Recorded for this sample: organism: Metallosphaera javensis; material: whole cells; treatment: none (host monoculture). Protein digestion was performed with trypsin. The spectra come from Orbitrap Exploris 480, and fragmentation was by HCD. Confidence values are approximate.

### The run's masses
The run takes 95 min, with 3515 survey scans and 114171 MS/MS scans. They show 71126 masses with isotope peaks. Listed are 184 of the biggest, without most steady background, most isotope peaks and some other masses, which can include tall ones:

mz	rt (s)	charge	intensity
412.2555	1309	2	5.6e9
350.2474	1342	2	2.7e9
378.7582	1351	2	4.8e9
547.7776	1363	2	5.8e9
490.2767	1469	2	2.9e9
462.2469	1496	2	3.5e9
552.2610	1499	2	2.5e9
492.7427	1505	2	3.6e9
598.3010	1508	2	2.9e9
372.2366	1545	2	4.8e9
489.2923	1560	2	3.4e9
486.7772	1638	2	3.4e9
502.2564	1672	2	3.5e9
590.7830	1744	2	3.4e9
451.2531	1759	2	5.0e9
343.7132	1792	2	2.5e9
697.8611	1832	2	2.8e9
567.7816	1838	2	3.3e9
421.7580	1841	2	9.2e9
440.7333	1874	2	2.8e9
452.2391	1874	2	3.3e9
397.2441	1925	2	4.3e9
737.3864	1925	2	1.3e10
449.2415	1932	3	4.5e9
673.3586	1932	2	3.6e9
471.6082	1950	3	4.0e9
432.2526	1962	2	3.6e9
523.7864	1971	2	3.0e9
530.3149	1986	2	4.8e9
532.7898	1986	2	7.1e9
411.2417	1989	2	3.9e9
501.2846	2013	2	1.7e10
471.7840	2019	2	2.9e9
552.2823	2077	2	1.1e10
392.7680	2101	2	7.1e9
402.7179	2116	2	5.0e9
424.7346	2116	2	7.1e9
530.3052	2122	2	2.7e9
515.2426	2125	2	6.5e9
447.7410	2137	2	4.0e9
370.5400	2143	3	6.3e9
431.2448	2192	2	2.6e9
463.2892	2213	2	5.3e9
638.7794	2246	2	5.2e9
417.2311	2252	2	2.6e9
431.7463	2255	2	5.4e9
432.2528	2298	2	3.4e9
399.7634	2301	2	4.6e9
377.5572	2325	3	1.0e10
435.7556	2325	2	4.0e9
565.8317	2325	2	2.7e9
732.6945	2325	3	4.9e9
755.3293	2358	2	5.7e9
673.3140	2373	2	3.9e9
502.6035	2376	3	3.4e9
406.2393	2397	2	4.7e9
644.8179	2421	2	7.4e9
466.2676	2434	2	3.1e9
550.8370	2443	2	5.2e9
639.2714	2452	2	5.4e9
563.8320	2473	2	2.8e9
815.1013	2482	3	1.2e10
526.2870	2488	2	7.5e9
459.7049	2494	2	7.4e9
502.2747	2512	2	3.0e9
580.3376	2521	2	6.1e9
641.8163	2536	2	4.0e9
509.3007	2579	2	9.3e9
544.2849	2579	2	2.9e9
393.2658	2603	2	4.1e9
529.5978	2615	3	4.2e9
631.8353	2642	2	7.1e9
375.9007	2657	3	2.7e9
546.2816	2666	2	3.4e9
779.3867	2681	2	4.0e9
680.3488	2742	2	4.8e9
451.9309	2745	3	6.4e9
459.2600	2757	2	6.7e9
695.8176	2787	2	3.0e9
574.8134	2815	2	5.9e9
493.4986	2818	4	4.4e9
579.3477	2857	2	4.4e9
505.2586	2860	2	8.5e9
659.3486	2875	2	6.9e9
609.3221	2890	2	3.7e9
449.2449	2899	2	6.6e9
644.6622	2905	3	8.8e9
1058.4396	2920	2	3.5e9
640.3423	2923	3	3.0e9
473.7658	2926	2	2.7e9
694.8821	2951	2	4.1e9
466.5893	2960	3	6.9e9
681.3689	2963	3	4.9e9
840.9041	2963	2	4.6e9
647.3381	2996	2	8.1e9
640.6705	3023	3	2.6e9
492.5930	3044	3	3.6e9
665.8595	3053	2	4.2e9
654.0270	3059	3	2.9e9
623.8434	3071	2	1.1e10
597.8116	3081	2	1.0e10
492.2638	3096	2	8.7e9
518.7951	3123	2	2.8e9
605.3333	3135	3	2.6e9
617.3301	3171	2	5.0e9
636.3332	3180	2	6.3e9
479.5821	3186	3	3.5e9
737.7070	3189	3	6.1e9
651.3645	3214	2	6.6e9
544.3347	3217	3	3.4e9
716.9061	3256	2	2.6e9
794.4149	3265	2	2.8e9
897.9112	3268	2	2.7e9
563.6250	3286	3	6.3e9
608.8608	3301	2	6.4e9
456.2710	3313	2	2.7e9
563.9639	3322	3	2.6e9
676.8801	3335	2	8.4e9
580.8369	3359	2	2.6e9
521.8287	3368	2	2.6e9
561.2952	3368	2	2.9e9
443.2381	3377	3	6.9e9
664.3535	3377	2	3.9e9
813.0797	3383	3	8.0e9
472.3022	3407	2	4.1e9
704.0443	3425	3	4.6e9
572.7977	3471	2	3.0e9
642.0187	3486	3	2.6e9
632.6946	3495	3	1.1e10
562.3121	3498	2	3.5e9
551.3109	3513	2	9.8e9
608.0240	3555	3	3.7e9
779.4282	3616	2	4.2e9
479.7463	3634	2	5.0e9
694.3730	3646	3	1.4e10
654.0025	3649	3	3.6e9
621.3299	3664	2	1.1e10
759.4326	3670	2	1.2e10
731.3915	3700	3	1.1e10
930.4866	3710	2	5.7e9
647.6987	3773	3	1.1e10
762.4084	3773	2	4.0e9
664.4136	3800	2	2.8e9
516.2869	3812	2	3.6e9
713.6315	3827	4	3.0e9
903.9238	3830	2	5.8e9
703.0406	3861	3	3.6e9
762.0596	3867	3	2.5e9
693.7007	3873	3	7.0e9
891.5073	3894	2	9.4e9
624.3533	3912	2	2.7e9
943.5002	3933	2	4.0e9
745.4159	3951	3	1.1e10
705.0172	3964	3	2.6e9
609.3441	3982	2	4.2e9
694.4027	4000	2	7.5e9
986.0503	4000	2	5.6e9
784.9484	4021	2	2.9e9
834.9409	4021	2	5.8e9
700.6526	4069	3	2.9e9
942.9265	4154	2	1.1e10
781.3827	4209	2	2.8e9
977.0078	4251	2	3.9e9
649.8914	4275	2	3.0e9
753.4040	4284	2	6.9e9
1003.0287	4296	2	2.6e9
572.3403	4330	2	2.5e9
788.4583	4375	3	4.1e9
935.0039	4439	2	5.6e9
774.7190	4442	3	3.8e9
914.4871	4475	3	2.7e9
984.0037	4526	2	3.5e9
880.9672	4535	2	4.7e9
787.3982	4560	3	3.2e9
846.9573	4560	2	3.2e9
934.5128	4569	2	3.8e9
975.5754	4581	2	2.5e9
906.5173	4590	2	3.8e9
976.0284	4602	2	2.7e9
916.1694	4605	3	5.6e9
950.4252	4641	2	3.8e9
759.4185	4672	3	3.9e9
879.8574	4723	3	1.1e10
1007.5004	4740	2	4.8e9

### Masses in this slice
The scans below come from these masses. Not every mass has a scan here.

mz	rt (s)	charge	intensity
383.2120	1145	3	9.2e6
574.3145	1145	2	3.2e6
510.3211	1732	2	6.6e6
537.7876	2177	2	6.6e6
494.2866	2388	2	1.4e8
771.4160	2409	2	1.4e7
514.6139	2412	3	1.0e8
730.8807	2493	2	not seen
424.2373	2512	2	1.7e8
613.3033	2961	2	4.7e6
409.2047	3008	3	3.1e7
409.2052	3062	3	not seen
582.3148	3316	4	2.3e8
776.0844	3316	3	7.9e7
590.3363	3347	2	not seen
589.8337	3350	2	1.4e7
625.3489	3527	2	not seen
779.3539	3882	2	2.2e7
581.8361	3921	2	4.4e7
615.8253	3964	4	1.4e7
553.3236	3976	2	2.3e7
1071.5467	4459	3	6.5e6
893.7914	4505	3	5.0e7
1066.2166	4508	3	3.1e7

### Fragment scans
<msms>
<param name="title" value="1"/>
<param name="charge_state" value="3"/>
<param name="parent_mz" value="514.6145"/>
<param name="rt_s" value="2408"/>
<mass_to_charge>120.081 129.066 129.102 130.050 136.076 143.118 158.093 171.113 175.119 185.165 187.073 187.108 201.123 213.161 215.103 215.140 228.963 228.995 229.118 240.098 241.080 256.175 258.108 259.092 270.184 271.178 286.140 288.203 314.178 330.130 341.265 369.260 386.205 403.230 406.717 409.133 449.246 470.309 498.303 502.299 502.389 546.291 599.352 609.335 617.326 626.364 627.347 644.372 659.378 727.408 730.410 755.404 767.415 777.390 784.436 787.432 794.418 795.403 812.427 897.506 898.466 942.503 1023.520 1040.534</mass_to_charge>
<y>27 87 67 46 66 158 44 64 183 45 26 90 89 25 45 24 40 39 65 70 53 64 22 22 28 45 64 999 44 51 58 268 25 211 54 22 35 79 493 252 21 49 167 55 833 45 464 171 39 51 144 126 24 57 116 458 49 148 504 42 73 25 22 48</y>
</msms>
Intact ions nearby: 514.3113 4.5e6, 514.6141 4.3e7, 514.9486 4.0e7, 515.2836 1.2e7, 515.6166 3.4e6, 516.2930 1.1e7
Rank 1: RVLEEQGLDVDIR (high, 99%)
Fragment ions: 175.119 -> y1, 288.203 -> y2, 403.230 -> y3, 502.299 -> y4, 617.326 -> y5, 730.410 -> y6, 787.432 -> y7, 256.175 -> b2, 369.260 -> b3, 498.303 -> b4, 627.347 -> b5, 314.178 -> b5^2, 755.404 -> b6, 812.427 -> b7, 406.717 -> b7^2, 1040.534 -> b9, 158.093 -> y1-17, 271.178 -> y2-17, 386.205 -> y3-17, 898.466 -> y8-17, 449.246 -> y8-18^2, 120.081 -> b2-17^2, 609.335 -> b5-18, 794.418 -> b7-18, 795.403 -> b7-17, 1023.520 -> b9-17, 341.265 -> a3, 470.309 -> a4, 599.352 -> a5, 727.408 -> a6, 784.436 -> a7, 143.118 -> int. GL-28, 171.113 -> int. GL, 185.165 -> int. VL-28, 187.108 -> int. DV-28, 201.123 -> int. LD-28, 213.161 -> int. VL, 215.103 -> int. DV, 229.118 -> int. LD, 240.098 -> int. EQ-18, 241.080 -> int. EE-18, 258.108 -> int. EQ, 259.092 -> int. EE, 286.140 -> int. GLD, 330.130 -> int. DVD

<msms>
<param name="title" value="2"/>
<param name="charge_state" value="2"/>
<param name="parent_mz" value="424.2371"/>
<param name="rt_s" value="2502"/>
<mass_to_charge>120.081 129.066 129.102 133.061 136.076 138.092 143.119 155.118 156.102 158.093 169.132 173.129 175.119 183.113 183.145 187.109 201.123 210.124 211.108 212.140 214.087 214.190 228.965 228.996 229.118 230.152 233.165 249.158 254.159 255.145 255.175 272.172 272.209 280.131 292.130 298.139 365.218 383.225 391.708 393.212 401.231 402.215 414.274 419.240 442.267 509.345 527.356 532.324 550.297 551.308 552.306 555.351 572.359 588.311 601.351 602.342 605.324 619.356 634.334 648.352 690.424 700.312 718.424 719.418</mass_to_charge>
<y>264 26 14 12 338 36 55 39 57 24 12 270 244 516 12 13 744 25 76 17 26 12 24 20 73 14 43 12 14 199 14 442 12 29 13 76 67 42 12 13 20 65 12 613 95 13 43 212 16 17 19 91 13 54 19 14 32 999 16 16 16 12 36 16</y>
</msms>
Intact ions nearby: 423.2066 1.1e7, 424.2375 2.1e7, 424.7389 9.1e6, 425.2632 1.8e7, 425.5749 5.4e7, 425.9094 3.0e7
Rank 1: EVSLFPR (high, 99%)
Fragment ions: 175.119 -> y1, 272.172 -> y2, 419.240 -> y3, 532.324 -> y4, 619.356 -> y5, 718.424 -> y6, 229.118 -> b2, 158.093 -> y1-17, 254.159 -> y2-18, 255.145 -> y2-17, 401.231 -> y3-18, 402.215 -> y3-17, 601.351 -> y5-18, 211.108 -> b2-18, 298.139 -> b3-18, 201.123 -> a2, 187.109 -> int. VS, 120.081 -> imm(F)

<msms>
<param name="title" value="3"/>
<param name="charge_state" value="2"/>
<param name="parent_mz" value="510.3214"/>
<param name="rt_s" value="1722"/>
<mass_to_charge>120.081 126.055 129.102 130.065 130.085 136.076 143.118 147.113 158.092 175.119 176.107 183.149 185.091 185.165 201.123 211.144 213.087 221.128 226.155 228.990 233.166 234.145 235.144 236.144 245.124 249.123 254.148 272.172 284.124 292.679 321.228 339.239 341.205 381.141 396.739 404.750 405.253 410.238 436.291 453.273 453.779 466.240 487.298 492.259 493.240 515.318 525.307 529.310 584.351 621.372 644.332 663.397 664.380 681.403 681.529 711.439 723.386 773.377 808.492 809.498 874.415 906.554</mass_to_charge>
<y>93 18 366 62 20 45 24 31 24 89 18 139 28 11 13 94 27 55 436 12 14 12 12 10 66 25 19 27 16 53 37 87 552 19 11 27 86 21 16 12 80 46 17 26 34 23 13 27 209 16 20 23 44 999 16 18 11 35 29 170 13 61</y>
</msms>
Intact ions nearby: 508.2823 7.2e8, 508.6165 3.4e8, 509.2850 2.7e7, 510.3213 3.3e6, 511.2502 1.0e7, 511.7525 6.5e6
Rank 1: LPKPPSKPR (high, 99%)
Fragment ions: 175.119 -> y1, 272.172 -> y2, 487.298 -> y4, 584.351 -> y5, 292.679 -> y5^2, 681.403 -> y6, 341.205 -> y6^2, 809.498 -> y7, 405.253 -> y7^2, 906.554 -> y8, 453.779 -> y8^2, 211.144 -> b2, 339.239 -> b3, 436.291 -> b4, 158.092 -> y1-17, 663.397 -> y6-18, 664.380 -> y6-17, 396.739 -> y7-17^2, 321.228 -> b3-18, 183.149 -> a2, 185.091 -> int. PS, 226.155 -> int. PK, 410.238 -> int. KPPS

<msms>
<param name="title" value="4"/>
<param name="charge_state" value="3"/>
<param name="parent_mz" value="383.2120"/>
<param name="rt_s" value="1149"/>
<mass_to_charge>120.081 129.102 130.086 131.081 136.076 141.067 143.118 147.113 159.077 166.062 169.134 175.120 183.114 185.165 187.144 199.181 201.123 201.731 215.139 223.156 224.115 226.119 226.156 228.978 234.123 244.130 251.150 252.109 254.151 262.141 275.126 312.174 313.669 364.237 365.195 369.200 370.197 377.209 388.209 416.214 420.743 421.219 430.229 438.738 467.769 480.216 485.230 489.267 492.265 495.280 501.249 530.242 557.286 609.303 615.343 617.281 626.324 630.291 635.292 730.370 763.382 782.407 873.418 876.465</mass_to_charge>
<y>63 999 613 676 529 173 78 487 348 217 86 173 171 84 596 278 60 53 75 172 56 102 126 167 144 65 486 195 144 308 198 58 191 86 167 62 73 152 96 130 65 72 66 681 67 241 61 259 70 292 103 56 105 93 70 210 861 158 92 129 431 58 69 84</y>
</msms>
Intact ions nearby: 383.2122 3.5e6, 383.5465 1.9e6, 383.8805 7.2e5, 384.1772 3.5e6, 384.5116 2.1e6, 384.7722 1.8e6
Rank 1: GTILHHNLDK (high, 99%)
Fragment ions: 147.113 -> y1, 262.141 -> y2, 489.267 -> y4, 626.324 -> y5, 313.669 -> y5^2, 763.382 -> y6, 876.465 -> y7, 438.738 -> y7^2, 495.280 -> y8^2, 159.077 -> b2, 129.102 -> y1-18, 130.086 -> y1-17, 244.130 -> y2-18, 609.303 -> y5-17, 430.229 -> y7-17^2, 141.067 -> b2-18, 254.151 -> b3-18, 131.081 -> a2, 377.209 -> prec-18^3, 187.144 -> int. TI-28, 215.139 -> int. TI, 223.156 -> int. LH-28, 224.115 -> int. HN-28, 251.150 -> int. LH, 252.109 -> int. HN, 275.126 -> int. HH, 364.237 -> int. ILH, 365.195 -> int. HNL, 388.209 -> int. LHH

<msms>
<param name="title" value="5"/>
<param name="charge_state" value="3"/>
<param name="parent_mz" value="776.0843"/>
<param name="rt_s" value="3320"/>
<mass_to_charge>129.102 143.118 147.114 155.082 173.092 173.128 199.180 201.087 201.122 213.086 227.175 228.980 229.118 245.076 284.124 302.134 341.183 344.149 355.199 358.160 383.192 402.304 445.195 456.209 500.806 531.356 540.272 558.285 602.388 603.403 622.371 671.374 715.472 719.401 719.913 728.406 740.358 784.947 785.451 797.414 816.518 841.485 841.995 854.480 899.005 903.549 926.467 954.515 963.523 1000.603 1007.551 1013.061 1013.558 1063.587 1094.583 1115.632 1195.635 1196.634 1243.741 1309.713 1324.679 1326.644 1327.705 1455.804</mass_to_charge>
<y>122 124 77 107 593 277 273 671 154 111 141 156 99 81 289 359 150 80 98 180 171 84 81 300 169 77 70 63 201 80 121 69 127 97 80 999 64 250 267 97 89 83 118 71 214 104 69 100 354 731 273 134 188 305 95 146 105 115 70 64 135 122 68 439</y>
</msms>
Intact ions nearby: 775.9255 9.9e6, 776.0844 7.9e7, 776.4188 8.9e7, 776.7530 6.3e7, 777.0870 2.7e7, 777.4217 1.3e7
Rank 1: AETLEDLLPDKDPSSLAEK(+14.02)LK (very low, 35%)
Fragment ions: 147.114 -> y1, 402.304 -> y3, 531.356 -> y4, 602.388 -> y5, 715.472 -> y6, 1013.061 -> y18^2, 1063.587 -> y19^2, 201.087 -> b2, 302.134 -> b3, 129.102 -> y1-18, 1327.705 -> y12-17, 284.124 -> b3-18, 173.092 -> a2, 341.183 -> int. PDK, 358.160 -> int. LED, 456.209 -> int. PDKD, 1013.558 -> y18^2 13C

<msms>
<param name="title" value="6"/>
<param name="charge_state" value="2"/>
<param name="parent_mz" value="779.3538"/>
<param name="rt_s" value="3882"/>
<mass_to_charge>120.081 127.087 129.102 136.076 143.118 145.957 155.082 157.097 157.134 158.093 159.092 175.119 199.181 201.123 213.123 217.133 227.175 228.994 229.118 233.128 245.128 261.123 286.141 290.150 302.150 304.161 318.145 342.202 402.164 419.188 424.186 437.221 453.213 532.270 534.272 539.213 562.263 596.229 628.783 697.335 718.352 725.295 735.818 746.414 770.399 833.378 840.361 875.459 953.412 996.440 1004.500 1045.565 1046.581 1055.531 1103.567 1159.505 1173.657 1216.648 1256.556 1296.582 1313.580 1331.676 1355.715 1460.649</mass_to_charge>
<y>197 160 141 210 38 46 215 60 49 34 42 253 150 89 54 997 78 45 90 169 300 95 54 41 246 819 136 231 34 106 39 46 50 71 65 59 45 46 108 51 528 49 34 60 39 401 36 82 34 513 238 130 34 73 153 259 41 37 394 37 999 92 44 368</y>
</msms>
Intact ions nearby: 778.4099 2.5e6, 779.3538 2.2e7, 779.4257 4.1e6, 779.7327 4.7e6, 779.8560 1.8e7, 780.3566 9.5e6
Rank 1: PFGPYYDWIDER (high, 99%)
Fragment ions: 175.119 -> y1, 304.161 -> y2, 419.188 -> y3, 532.270 -> y4, 718.352 -> y5, 833.378 -> y6, 996.440 -> y7, 1159.505 -> y8, 1256.556 -> y9, 628.783 -> y9^2, 1313.580 -> y10, 1460.649 -> y11, 245.128 -> b2, 302.150 -> b3, 562.263 -> b5, 840.361 -> b7, 158.093 -> y1-17, 402.164 -> y3-17, 217.133 -> a2, 534.272 -> a5, 127.087 -> int. GP-28, 155.082 -> int. GP, 201.123 -> int. ID-28, 229.118 -> int. ID, 233.128 -> int. PY-28, 261.123 -> int. PY, 318.145 -> int. GPY, 424.186 -> int. PYY, 539.213 -> int. PYYD, 725.295 -> int. PYYDW, 120.081 -> imm(F), 136.076 -> imm(Y), 159.092 -> imm(W)

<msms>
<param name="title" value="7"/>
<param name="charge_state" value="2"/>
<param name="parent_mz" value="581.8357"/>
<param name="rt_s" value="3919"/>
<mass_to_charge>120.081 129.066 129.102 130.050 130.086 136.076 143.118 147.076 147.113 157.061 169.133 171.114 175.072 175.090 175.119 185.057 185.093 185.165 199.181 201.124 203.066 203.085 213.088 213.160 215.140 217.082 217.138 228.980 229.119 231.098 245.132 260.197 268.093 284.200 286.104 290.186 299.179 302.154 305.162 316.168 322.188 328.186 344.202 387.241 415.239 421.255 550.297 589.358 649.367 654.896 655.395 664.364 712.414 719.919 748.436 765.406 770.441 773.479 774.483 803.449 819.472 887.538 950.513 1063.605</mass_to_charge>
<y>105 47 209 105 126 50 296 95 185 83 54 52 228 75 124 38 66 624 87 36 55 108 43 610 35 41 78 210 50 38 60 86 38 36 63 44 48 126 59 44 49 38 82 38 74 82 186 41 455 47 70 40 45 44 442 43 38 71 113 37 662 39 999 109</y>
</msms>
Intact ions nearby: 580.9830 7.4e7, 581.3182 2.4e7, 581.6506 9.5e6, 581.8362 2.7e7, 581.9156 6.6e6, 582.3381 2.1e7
Rank 1: VLMAVVEVFR (high, 99%)
Fragment ions: 175.119 -> y1, 322.188 -> y2, 421.255 -> y3, 550.297 -> y4, 649.367 -> y5, 748.436 -> y6, 819.472 -> y7, 950.513 -> y8, 1063.605 -> y9, 213.160 -> b2, 344.202 -> b3, 415.239 -> b4, 305.162 -> y2-17, 185.165 -> a2, 387.241 -> a4, 143.118 -> int. AV-28, 171.114 -> int. AV, 175.090 -> int. MA-28, 201.124 -> int. VE-28, 203.085 -> int. MA, 217.138 -> int. LM-28, 229.119 -> int. VE, 245.132 -> int. LM, 302.154 -> int. MAV, 316.168 -> int. LMA, 328.186 -> int. VVE, 120.081 -> imm(F)

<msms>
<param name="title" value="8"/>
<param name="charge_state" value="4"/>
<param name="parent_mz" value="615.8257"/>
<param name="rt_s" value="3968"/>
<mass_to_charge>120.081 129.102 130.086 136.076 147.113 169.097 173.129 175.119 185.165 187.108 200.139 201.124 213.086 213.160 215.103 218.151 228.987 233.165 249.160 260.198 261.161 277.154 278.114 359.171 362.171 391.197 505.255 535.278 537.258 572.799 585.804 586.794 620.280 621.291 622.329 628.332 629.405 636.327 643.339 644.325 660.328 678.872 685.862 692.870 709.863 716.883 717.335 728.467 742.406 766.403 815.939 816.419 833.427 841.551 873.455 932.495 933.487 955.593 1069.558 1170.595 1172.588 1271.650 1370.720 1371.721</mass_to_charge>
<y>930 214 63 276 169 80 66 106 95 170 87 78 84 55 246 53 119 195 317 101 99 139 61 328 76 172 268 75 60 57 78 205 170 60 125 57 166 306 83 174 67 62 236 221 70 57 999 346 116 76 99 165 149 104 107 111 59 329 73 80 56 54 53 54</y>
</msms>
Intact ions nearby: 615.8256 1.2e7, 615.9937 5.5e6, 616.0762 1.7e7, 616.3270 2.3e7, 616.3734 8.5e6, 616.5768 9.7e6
Rank 1: KTEDAVKDADVVIFLVPDMAQR (high, 99%)
Fragment ions: 175.119 -> y1, 505.255 -> y4, 620.280 -> y5, 717.335 -> y6, 359.171 -> y6^2, 644.325 -> b6, 537.258 -> b10^2, 1172.588 -> b11, 586.794 -> b11^2, 1271.650 -> b12, 636.327 -> b12^2, 692.870 -> b13^2, 766.403 -> b14^2, 185.165 -> int. VI-28, 187.108 -> int. DV-28, 213.086 -> int. PD, 213.160 -> int. VI, 215.103 -> int. DV, 233.165 -> int. IF-28, 261.161 -> int. IF, 120.081 -> imm(F)
Looks chimeric with: LYNIVANLIAK (2+, m/z 616.37): 147.113 -> y1, 218.151 -> y2, 277.154 -> b2, 391.197 -> b3, 728.467 -> y7, 841.551 -> y8, 955.593 -> y9

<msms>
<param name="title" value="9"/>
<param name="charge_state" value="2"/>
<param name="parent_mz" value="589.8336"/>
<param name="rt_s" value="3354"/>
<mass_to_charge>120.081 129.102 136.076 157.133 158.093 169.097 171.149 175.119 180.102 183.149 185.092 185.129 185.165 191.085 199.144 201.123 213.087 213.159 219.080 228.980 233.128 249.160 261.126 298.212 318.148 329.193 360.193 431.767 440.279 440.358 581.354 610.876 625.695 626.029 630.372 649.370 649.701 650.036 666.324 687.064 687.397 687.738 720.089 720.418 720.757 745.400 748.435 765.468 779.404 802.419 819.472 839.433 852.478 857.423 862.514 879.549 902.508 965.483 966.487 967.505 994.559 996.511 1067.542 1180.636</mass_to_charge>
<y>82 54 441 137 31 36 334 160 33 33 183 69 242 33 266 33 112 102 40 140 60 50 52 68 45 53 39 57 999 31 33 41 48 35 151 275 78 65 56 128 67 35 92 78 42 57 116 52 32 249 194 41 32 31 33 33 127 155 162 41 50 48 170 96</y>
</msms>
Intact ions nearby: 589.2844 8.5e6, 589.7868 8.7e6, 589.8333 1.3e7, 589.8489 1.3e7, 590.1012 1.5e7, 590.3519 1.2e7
Compared with scan 7, this peptide measures about 16.00 Da heavier. Recurring here: that scan's b2, y1, y5, y6 and y7. Shifted by that mass: scan 7's b3 to 360.193.
Rank 1: VLM(+15.99)AVVEVFR (high, 99%)
Fragment ions: 175.119 -> y1, 649.370 -> y5, 748.435 -> y6, 819.472 -> y7, 213.159 -> b2, 360.193 -> b3, 158.093 -> y1-17, 902.508 -> y8-64, 185.165 -> a2, 120.081 -> imm(F)

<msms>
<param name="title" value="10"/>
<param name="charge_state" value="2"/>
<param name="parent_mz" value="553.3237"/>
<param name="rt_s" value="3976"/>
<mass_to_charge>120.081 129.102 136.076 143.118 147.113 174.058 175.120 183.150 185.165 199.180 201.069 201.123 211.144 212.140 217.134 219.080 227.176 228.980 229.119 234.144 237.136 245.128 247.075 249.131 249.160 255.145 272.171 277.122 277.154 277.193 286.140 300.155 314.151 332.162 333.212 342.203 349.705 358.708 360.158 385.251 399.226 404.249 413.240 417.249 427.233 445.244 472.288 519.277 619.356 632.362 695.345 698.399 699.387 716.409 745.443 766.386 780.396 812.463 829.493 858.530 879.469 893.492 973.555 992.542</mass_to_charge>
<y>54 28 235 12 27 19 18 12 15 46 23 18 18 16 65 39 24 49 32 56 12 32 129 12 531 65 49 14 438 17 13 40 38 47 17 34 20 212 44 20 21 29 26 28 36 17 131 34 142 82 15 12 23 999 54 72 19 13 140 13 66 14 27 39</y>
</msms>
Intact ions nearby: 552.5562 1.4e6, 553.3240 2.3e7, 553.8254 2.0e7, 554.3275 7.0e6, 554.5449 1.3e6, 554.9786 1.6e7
Rank 1: LYIPFSIPR (high, 99%)
Fragment ions: 175.120 -> y1, 272.171 -> y2, 472.288 -> y4, 619.356 -> y5, 716.409 -> y6, 358.708 -> y6^2, 829.493 -> y7, 277.154 -> b2, 255.145 -> y2-17, 698.399 -> y6-18, 699.387 -> y6-17, 349.705 -> y6-18^2, 812.463 -> y7-17, 249.160 -> a2, 183.150 -> int. IP-28, 201.123 -> int. SI, 211.144 -> int. IP, 217.134 -> int. PF-28, 245.128 -> int. PF, 314.151 -> int. PFS-18, 332.162 -> int. PFS, 445.244 -> int. IPFS, 120.081 -> imm(F), 136.076 -> imm(Y)

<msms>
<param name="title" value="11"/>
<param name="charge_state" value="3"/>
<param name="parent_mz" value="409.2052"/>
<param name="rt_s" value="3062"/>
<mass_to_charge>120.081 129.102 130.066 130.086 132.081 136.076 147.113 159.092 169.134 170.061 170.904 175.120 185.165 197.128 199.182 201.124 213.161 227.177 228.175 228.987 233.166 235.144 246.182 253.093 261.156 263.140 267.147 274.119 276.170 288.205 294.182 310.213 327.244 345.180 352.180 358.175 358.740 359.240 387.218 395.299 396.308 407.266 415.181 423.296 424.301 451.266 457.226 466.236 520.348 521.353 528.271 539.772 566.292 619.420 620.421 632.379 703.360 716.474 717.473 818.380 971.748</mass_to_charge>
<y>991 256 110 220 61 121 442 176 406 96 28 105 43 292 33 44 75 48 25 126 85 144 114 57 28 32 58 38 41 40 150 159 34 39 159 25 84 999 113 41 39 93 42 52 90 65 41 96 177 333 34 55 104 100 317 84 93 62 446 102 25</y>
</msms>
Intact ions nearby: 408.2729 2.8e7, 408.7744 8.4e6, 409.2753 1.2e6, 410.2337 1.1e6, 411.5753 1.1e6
Rank 1: FFLDHDYLR (high, 99%)
Fragment ions: 175.120 -> y1, 288.205 -> y2, 451.266 -> y3, 566.292 -> y4, 703.360 -> y5, 352.180 -> y5^2, 818.380 -> y6, 466.236 -> y7^2, 539.772 -> y8^2, 457.226 -> y7-18^2, 267.147 -> a2, 120.081 -> imm(F), 136.076 -> imm(Y)

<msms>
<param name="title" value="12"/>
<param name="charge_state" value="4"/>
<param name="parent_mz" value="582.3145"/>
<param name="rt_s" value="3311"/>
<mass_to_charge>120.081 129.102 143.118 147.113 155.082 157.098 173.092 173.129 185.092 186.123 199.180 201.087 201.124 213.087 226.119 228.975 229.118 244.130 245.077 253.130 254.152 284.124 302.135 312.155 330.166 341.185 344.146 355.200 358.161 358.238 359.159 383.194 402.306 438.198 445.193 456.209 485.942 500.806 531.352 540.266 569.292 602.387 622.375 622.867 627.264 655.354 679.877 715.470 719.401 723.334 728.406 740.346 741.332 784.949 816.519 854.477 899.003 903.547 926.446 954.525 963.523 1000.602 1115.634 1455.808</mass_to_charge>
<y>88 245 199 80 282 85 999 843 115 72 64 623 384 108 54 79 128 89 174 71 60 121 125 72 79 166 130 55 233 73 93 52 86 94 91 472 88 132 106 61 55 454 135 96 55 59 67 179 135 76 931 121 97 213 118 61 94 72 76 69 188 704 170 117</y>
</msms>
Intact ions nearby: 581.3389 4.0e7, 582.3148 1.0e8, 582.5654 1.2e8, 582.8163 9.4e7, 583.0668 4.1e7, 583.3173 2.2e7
Rank 1: AETLEDLLPDKDPSSLAEK(+14.02)LK (very low, 35%)
Fragment ions: 147.113 -> y1, 402.306 -> y3, 531.352 -> y4, 602.387 -> y5, 715.470 -> y6, 358.238 -> y6^2, 201.087 -> b2, 302.135 -> b3, 129.102 -> y1-18, 284.124 -> b3-18, 173.092 -> a2, 341.185 -> int. PDK, 358.161 -> int. LED, 359.159 -> int. DKD, 456.209 -> int. PDKD

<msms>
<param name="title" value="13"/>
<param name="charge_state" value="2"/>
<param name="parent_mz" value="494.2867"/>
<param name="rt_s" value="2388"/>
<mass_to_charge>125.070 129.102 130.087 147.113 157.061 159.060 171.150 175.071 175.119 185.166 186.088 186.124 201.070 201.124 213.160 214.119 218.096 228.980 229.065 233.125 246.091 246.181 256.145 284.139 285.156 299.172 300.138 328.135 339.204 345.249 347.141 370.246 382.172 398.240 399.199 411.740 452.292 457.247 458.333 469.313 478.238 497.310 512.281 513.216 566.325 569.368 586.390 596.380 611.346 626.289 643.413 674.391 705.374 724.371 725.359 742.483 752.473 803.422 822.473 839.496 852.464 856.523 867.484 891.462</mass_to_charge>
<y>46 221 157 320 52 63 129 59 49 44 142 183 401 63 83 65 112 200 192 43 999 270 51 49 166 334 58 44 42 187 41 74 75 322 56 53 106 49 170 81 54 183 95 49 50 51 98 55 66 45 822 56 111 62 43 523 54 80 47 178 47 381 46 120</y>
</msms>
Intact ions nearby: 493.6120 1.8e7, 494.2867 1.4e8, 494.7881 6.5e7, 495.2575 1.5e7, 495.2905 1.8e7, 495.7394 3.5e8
Rank 1: MNVGQLVVK (high, 99%)
Fragment ions: 147.113 -> y1, 246.181 -> y2, 345.249 -> y3, 458.333 -> y4, 586.390 -> y5, 643.413 -> y6, 742.483 -> y7, 856.523 -> y8, 246.091 -> b2, 129.102 -> y1-18, 130.087 -> y1-17, 569.368 -> y5-17, 839.496 -> y8-17, 229.065 -> b2-17, 328.135 -> b3-17, 513.216 -> b5-17, 626.289 -> b6-17, 725.359 -> b7-17, 218.096 -> a2, 185.166 -> int. LV-28, 186.088 -> int. GQ, 186.124 -> int. NV-28, 213.160 -> int. LV, 214.119 -> int. NV, 285.156 -> int. VGQ, 299.172 -> int. GQL, 398.240 -> int. VGQL, 399.199 -> int. NVGQ

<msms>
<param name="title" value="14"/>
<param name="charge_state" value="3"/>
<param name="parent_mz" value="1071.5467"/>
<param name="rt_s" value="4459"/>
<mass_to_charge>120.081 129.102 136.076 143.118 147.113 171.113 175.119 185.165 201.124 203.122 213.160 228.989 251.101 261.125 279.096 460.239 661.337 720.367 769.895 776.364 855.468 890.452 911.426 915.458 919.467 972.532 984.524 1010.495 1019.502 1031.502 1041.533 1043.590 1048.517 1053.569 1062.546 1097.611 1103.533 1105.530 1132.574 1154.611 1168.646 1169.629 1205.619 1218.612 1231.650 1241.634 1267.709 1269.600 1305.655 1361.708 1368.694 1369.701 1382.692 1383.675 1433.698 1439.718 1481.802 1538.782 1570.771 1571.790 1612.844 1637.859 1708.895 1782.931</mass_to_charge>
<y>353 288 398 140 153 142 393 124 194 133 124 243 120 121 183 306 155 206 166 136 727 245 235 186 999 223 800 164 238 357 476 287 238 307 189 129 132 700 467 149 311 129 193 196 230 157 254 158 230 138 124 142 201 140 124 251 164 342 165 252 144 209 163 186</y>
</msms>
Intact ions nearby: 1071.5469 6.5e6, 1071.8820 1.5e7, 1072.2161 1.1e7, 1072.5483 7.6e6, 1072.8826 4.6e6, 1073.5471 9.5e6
Rank 1: DYLSSLVHPGEAIGVVAAQSIGEPGTQM(+15.99)TLR (high, 99%)
Fragment ions: 175.119 -> y1, 919.467 -> y8, 460.239 -> y8^2, 1048.517 -> y9, 1105.530 -> y10, 1218.612 -> y11, 1305.655 -> y12, 1433.698 -> y13, 972.532 -> y19^2, 279.096 -> b2, 915.458 -> b8, 1269.600 -> b12, 1382.692 -> b13, 1439.718 -> b14, 720.367 -> b14^2, 1538.782 -> b15, 769.895 -> b15^2, 1637.859 -> b16, 1708.895 -> b17, 890.452 -> b18^2, 855.468 -> y8-64, 1041.533 -> y10-64, 1154.611 -> y11-64, 1369.701 -> y13-64, 251.101 -> a2, 143.118 -> int. IG-28, 171.113 -> int. IG, 185.165 -> int. LV-28, 201.124 -> int. LS, 213.160 -> int. LV, 136.076 -> imm(Y)

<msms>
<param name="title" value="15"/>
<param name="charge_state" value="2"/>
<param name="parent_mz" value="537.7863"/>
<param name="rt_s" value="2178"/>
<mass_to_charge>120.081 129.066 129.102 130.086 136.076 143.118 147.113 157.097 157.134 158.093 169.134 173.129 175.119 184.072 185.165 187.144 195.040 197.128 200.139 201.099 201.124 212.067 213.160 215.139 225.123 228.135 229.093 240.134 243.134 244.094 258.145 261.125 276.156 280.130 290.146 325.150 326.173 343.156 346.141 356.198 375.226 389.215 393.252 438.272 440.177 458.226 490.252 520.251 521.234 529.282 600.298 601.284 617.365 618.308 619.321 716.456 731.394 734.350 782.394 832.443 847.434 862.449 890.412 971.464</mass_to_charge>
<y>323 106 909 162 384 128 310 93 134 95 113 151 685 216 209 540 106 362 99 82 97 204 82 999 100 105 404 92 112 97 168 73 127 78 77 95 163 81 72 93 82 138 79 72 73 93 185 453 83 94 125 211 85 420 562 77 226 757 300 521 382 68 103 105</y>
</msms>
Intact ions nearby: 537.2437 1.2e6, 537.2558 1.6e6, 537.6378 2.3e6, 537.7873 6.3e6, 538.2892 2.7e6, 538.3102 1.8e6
Rank 1: EITIQDVEK (high, 99%)
Fragment ions: 147.113 -> y1, 276.156 -> y2, 375.226 -> y3, 490.252 -> y4, 618.308 -> y5, 731.394 -> y6, 832.443 -> y7, 243.134 -> b2, 129.102 -> y1-18, 130.086 -> y1-17, 258.145 -> y2-18, 600.298 -> y5-18, 601.284 -> y5-17, 225.123 -> b2-18, 326.173 -> b3-18, 782.394 -> b7-17, 215.139 -> a2, 458.226 -> int. TIQD

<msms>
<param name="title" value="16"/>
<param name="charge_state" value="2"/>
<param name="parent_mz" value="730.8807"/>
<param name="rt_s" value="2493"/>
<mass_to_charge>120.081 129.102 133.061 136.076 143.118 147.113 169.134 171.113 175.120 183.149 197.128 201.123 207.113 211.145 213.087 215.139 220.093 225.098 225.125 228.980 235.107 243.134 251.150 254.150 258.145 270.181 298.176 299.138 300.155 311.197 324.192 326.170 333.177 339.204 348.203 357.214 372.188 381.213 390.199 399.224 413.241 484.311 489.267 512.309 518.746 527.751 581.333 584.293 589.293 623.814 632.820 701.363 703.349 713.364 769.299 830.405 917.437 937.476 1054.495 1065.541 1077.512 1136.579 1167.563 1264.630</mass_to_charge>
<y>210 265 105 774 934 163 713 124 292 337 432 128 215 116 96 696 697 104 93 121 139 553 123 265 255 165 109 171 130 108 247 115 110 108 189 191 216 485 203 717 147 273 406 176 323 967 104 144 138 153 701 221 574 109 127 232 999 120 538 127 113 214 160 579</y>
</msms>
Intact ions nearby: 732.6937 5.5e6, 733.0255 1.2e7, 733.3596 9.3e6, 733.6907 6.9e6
Rank 1: PVPLHSESIYYR (high, 99%)
Fragment ions: 175.120 -> y1, 701.363 -> y5, 830.405 -> y6, 917.437 -> y7, 1054.495 -> y8, 527.751 -> y8^2, 584.293 -> y9^2, 1264.630 -> y10, 632.820 -> y10^2, 197.128 -> b2, 518.746 -> y8-18^2, 623.814 -> y10-18^2, 169.134 -> a2, 348.203 -> int. PLH, 136.076 -> imm(Y)

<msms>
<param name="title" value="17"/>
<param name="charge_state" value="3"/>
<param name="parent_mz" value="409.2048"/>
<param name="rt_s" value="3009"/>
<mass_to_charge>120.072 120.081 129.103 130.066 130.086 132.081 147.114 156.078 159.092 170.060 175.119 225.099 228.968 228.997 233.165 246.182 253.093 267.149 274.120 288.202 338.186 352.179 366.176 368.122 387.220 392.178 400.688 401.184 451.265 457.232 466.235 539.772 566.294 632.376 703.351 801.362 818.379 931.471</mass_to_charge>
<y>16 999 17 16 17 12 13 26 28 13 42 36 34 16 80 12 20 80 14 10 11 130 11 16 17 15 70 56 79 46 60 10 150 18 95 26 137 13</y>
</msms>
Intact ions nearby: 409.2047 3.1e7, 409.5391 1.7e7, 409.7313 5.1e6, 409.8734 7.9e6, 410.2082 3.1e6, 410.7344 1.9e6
Same precursor as scan 11. The peaks in common include that scan's y2, y3, y4, y5, y5^2, y6, y7^2 and y8^2.
Rank 1: FFLDHDYLR (high, 99%)
Fragment ions: 175.119 -> y1, 288.202 -> y2, 451.265 -> y3, 566.294 -> y4, 703.351 -> y5, 352.179 -> y5^2, 818.379 -> y6, 931.471 -> y7, 466.235 -> y7^2, 539.772 -> y8^2, 400.688 -> y6-18^2, 401.184 -> y6-17^2, 457.232 -> y7-18^2, 267.149 -> a2, 225.099 -> int. DH-28, 253.093 -> int. DH, 366.176 -> int. LDH, 368.122 -> int. DHD, 392.178 -> int. DYL, 120.081 -> imm(F)

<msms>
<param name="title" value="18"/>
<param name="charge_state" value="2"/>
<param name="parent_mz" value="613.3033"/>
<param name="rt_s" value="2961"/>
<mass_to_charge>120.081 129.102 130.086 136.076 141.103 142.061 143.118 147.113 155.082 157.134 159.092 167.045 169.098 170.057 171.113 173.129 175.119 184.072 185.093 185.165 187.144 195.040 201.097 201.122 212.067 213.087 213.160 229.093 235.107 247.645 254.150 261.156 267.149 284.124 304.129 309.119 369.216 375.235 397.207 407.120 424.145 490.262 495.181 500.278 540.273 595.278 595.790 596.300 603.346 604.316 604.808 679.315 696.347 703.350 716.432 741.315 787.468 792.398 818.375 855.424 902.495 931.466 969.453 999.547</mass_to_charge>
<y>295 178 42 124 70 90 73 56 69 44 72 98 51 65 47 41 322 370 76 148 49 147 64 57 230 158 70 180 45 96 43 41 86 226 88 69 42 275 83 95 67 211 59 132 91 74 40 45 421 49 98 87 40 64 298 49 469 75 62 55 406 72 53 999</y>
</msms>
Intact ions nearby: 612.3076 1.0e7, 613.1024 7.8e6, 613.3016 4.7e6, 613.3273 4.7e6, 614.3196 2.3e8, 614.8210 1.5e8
Same neutral mass as scan 17, at another charge. The peaks in common include that scan's y1, y5, y6 and y7.
Rank 1: FFLDHDYLR (fairly high, 90%)
Fragment ions: 175.119 -> y1, 703.350 -> y5, 818.375 -> y6, 931.466 -> y7, 267.149 -> a2, 120.081 -> imm(F), 136.076 -> imm(Y)

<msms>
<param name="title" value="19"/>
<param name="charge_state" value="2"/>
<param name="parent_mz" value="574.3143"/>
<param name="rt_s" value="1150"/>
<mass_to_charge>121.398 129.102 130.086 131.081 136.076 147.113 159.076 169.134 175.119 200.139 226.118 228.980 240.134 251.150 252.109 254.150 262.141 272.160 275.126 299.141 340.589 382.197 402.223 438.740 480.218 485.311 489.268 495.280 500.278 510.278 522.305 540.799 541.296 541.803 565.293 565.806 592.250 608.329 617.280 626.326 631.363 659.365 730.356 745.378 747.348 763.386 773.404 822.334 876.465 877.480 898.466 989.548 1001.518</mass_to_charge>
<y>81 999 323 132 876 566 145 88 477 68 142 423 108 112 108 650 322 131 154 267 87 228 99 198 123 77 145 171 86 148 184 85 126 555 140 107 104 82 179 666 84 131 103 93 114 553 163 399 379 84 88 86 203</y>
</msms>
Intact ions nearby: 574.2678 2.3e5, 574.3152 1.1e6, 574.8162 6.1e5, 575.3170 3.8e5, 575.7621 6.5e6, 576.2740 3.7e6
Same neutral mass as scan 4, at another charge and at about the same time. The peaks in common include that scan's y1, y2, y4, y5, y6, y7, y7^2 and y8^2.
Rank 1: GTILHHNLDK (high, 99%)
Fragment ions: 147.113 -> y1, 262.141 -> y2, 489.268 -> y4, 626.326 -> y5, 763.386 -> y6, 382.197 -> y6^2, 876.465 -> y7, 438.740 -> y7^2, 989.548 -> y8, 495.280 -> y8^2, 159.076 -> b2, 272.160 -> b3, 522.305 -> b5, 659.365 -> b6, 773.404 -> b7, 1001.518 -> b9, 129.102 -> y1-18, 130.086 -> y1-17, 745.378 -> y6-18, 254.150 -> b3-18, 131.081 -> a2, 631.363 -> a6, 565.806 -> prec-17^2, 251.150 -> int. LH, 252.109 -> int. HN, 275.126 -> int. HH, 480.218 -> int. HNLD

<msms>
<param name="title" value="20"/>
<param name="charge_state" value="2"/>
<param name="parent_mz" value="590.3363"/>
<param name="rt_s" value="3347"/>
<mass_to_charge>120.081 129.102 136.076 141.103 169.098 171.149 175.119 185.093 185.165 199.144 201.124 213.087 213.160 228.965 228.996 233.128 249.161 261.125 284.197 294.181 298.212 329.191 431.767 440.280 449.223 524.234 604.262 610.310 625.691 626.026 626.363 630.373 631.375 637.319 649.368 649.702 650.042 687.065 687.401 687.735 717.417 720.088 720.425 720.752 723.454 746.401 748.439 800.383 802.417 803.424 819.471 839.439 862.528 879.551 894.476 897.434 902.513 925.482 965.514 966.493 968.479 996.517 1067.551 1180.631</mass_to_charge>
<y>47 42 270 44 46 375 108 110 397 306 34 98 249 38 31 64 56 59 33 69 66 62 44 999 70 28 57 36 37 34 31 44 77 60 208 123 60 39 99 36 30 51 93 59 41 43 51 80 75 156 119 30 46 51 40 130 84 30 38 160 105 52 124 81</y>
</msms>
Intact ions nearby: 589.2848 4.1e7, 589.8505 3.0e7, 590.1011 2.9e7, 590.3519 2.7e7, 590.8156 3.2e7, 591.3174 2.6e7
Rank 1: VLM(+15.99)AVVEVFR picked at isotope +1 (medium, 75%)
Fragment ions: 175.119 -> y1, 649.368 -> y5, 748.439 -> y6, 819.471 -> y7, 213.160 -> b2, 902.513 -> y8-64, 185.165 -> a2, 120.081 -> imm(F)

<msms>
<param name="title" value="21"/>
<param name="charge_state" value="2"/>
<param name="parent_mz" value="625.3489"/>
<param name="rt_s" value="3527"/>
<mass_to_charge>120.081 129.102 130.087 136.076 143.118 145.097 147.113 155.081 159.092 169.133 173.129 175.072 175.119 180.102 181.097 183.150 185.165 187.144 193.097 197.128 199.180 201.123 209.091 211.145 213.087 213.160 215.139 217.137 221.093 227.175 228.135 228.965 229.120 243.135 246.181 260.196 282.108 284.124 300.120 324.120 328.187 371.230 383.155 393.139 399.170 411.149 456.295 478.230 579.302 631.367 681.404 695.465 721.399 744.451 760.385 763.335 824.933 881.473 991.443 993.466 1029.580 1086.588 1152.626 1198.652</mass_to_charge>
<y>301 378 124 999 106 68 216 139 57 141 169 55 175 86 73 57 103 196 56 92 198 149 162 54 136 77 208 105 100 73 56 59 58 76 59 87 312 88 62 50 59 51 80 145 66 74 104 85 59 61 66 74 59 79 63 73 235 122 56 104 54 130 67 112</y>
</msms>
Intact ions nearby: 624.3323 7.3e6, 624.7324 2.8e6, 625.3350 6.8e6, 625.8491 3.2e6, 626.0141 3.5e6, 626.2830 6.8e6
Rank 1: PGEYTVIMIVK (medium, 80%)
Fragment ions: 147.113 -> y1, 246.181 -> y2, 1152.626 -> y10, 155.081 -> b2, 284.124 -> b3, 760.385 -> b7, 129.102 -> y1-18, 130.087 -> y1-17, 136.076 -> imm(Y)

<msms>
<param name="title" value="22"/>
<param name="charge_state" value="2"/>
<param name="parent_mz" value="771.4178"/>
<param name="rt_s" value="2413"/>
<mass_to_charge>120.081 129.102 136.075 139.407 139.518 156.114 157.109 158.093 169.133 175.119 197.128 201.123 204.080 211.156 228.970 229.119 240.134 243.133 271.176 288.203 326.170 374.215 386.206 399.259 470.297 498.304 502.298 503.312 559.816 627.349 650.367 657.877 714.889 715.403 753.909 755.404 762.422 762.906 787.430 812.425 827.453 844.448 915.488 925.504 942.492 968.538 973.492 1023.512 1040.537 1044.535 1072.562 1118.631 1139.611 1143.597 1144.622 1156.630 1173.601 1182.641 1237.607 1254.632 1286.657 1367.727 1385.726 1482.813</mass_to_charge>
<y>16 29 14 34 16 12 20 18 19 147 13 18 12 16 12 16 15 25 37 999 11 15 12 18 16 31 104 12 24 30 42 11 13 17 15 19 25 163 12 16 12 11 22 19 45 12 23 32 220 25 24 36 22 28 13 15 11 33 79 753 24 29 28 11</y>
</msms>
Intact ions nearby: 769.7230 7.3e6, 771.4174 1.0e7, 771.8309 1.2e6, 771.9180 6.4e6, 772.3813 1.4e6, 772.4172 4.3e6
Same neutral mass as scan 1, in a different charge state and at about the same time. Recurring here: scan 1's b5, b6, b7, b9, y1, y2, y4 and y7.
Rank 1: RVLEEQGLDVDIR (high, 99%)
Fragment ions: 175.119 -> y1, 288.203 -> y2, 502.298 -> y4, 787.430 -> y7, 915.488 -> y8, 1044.535 -> y9, 1286.657 -> y11, 1385.726 -> y12, 498.304 -> b4, 627.349 -> b5, 755.404 -> b6, 812.425 -> b7, 925.504 -> b8, 1040.537 -> b9, 1139.611 -> b10, 1254.632 -> b11, 1367.727 -> b12, 157.109 -> y1-18, 158.093 -> y1-17, 271.176 -> y2-17, 386.206 -> y3-17, 1023.512 -> b9-17, 1237.607 -> b11-17, 762.906 -> prec-17^2, 201.123 -> int. LD-28, 229.119 -> int. LD, 243.133 -> int. LE

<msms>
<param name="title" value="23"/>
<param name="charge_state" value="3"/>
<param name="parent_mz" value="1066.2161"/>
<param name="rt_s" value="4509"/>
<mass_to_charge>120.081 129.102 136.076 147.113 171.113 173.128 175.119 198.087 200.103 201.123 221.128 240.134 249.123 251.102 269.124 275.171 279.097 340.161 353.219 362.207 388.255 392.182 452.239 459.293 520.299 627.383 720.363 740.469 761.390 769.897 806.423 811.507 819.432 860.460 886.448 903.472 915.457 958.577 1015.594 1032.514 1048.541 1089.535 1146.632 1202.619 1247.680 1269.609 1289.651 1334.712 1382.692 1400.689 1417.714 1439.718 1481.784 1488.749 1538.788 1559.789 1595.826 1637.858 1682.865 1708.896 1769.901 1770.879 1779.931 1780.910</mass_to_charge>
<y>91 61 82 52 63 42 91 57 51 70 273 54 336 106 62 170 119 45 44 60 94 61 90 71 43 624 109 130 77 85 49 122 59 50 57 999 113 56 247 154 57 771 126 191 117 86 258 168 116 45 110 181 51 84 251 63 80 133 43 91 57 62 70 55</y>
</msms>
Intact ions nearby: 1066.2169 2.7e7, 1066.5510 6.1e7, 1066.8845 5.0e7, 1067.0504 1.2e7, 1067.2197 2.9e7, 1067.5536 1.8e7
Against scan 14, this peptide measures about 15.99 Da lighter. The peaks in common include scan 14's b13, b14, b14^2, b15, b15^2, b16, b17 and y1. Moved by the same mass, divided by the ion's charge: scan 14's y8 to 903.472, y8^2 to 452.239, y9 to 1032.514, y10 to 1089.535, y11 to 1202.619.
Rank 1: DYLSSLVHPGEAIGVVAAQSIGEPGTQMTLR (high, 99%)
Fragment ions: 175.119 -> y1, 806.423 -> y7, 903.472 -> y8, 452.239 -> y8^2, 1032.514 -> y9, 1089.535 -> y10, 1202.619 -> y11, 1289.651 -> y12, 1417.714 -> y13, 1488.749 -> y14, 1559.789 -> y15, 279.097 -> b2, 392.182 -> b3, 915.457 -> b8, 1269.609 -> b12, 1382.692 -> b13, 1439.718 -> b14, 720.363 -> b14^2, 1538.788 -> b15, 769.897 -> b15^2, 1637.858 -> b16, 819.432 -> b16^2, 1708.896 -> b17, 1779.931 -> b18, 886.448 -> y8-17, 1400.689 -> y13-17, 251.102 -> a2, 171.113 -> int. IG, 173.128 -> int. LS-28, 200.103 -> int. AQ, 201.123 -> int. LS, 136.076 -> imm(Y)

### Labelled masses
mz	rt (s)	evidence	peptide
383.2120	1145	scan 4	GTILHHNLDK
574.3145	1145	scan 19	GTILHHNLDK
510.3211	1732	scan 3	LPKPPSKPR
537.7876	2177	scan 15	EITIQDVEK
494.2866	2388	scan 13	MNVGQLVVK
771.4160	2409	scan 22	RVLEEQGLDVDIR
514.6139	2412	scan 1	RVLEEQGLDVDIR
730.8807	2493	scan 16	PVPLHSESIYYR
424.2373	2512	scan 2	EVSLFPR
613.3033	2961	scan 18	FFLDHDYLR
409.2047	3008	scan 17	FFLDHDYLR
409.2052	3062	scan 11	FFLDHDYLR
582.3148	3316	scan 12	AETLEDLLPDKDPSSLAEK(+14.02)LK (only a guess)
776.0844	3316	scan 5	AETLEDLLPDKDPSSLAEK(+14.02)LK (only a guess)
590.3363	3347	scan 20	VLM(+15.99)AVVEVFR picked at isotope +1 (uncertain)
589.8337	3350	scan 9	VLM(+15.99)AVVEVFR
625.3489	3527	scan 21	PGEYTVIMIVK (uncertain)
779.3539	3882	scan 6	PFGPYYDWIDER
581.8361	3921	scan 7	VLMAVVEVFR
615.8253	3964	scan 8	KTEDAVKDADVVIFLVPDMAQR
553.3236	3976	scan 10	LYIPFSIPR
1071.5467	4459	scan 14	DYLSSLVHPGEAIGVVAAQSIGEPGTQM(+15.99)TLR
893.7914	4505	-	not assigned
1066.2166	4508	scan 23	DYLSSLVHPGEAIGVVAAQSIGEPGTQMTLR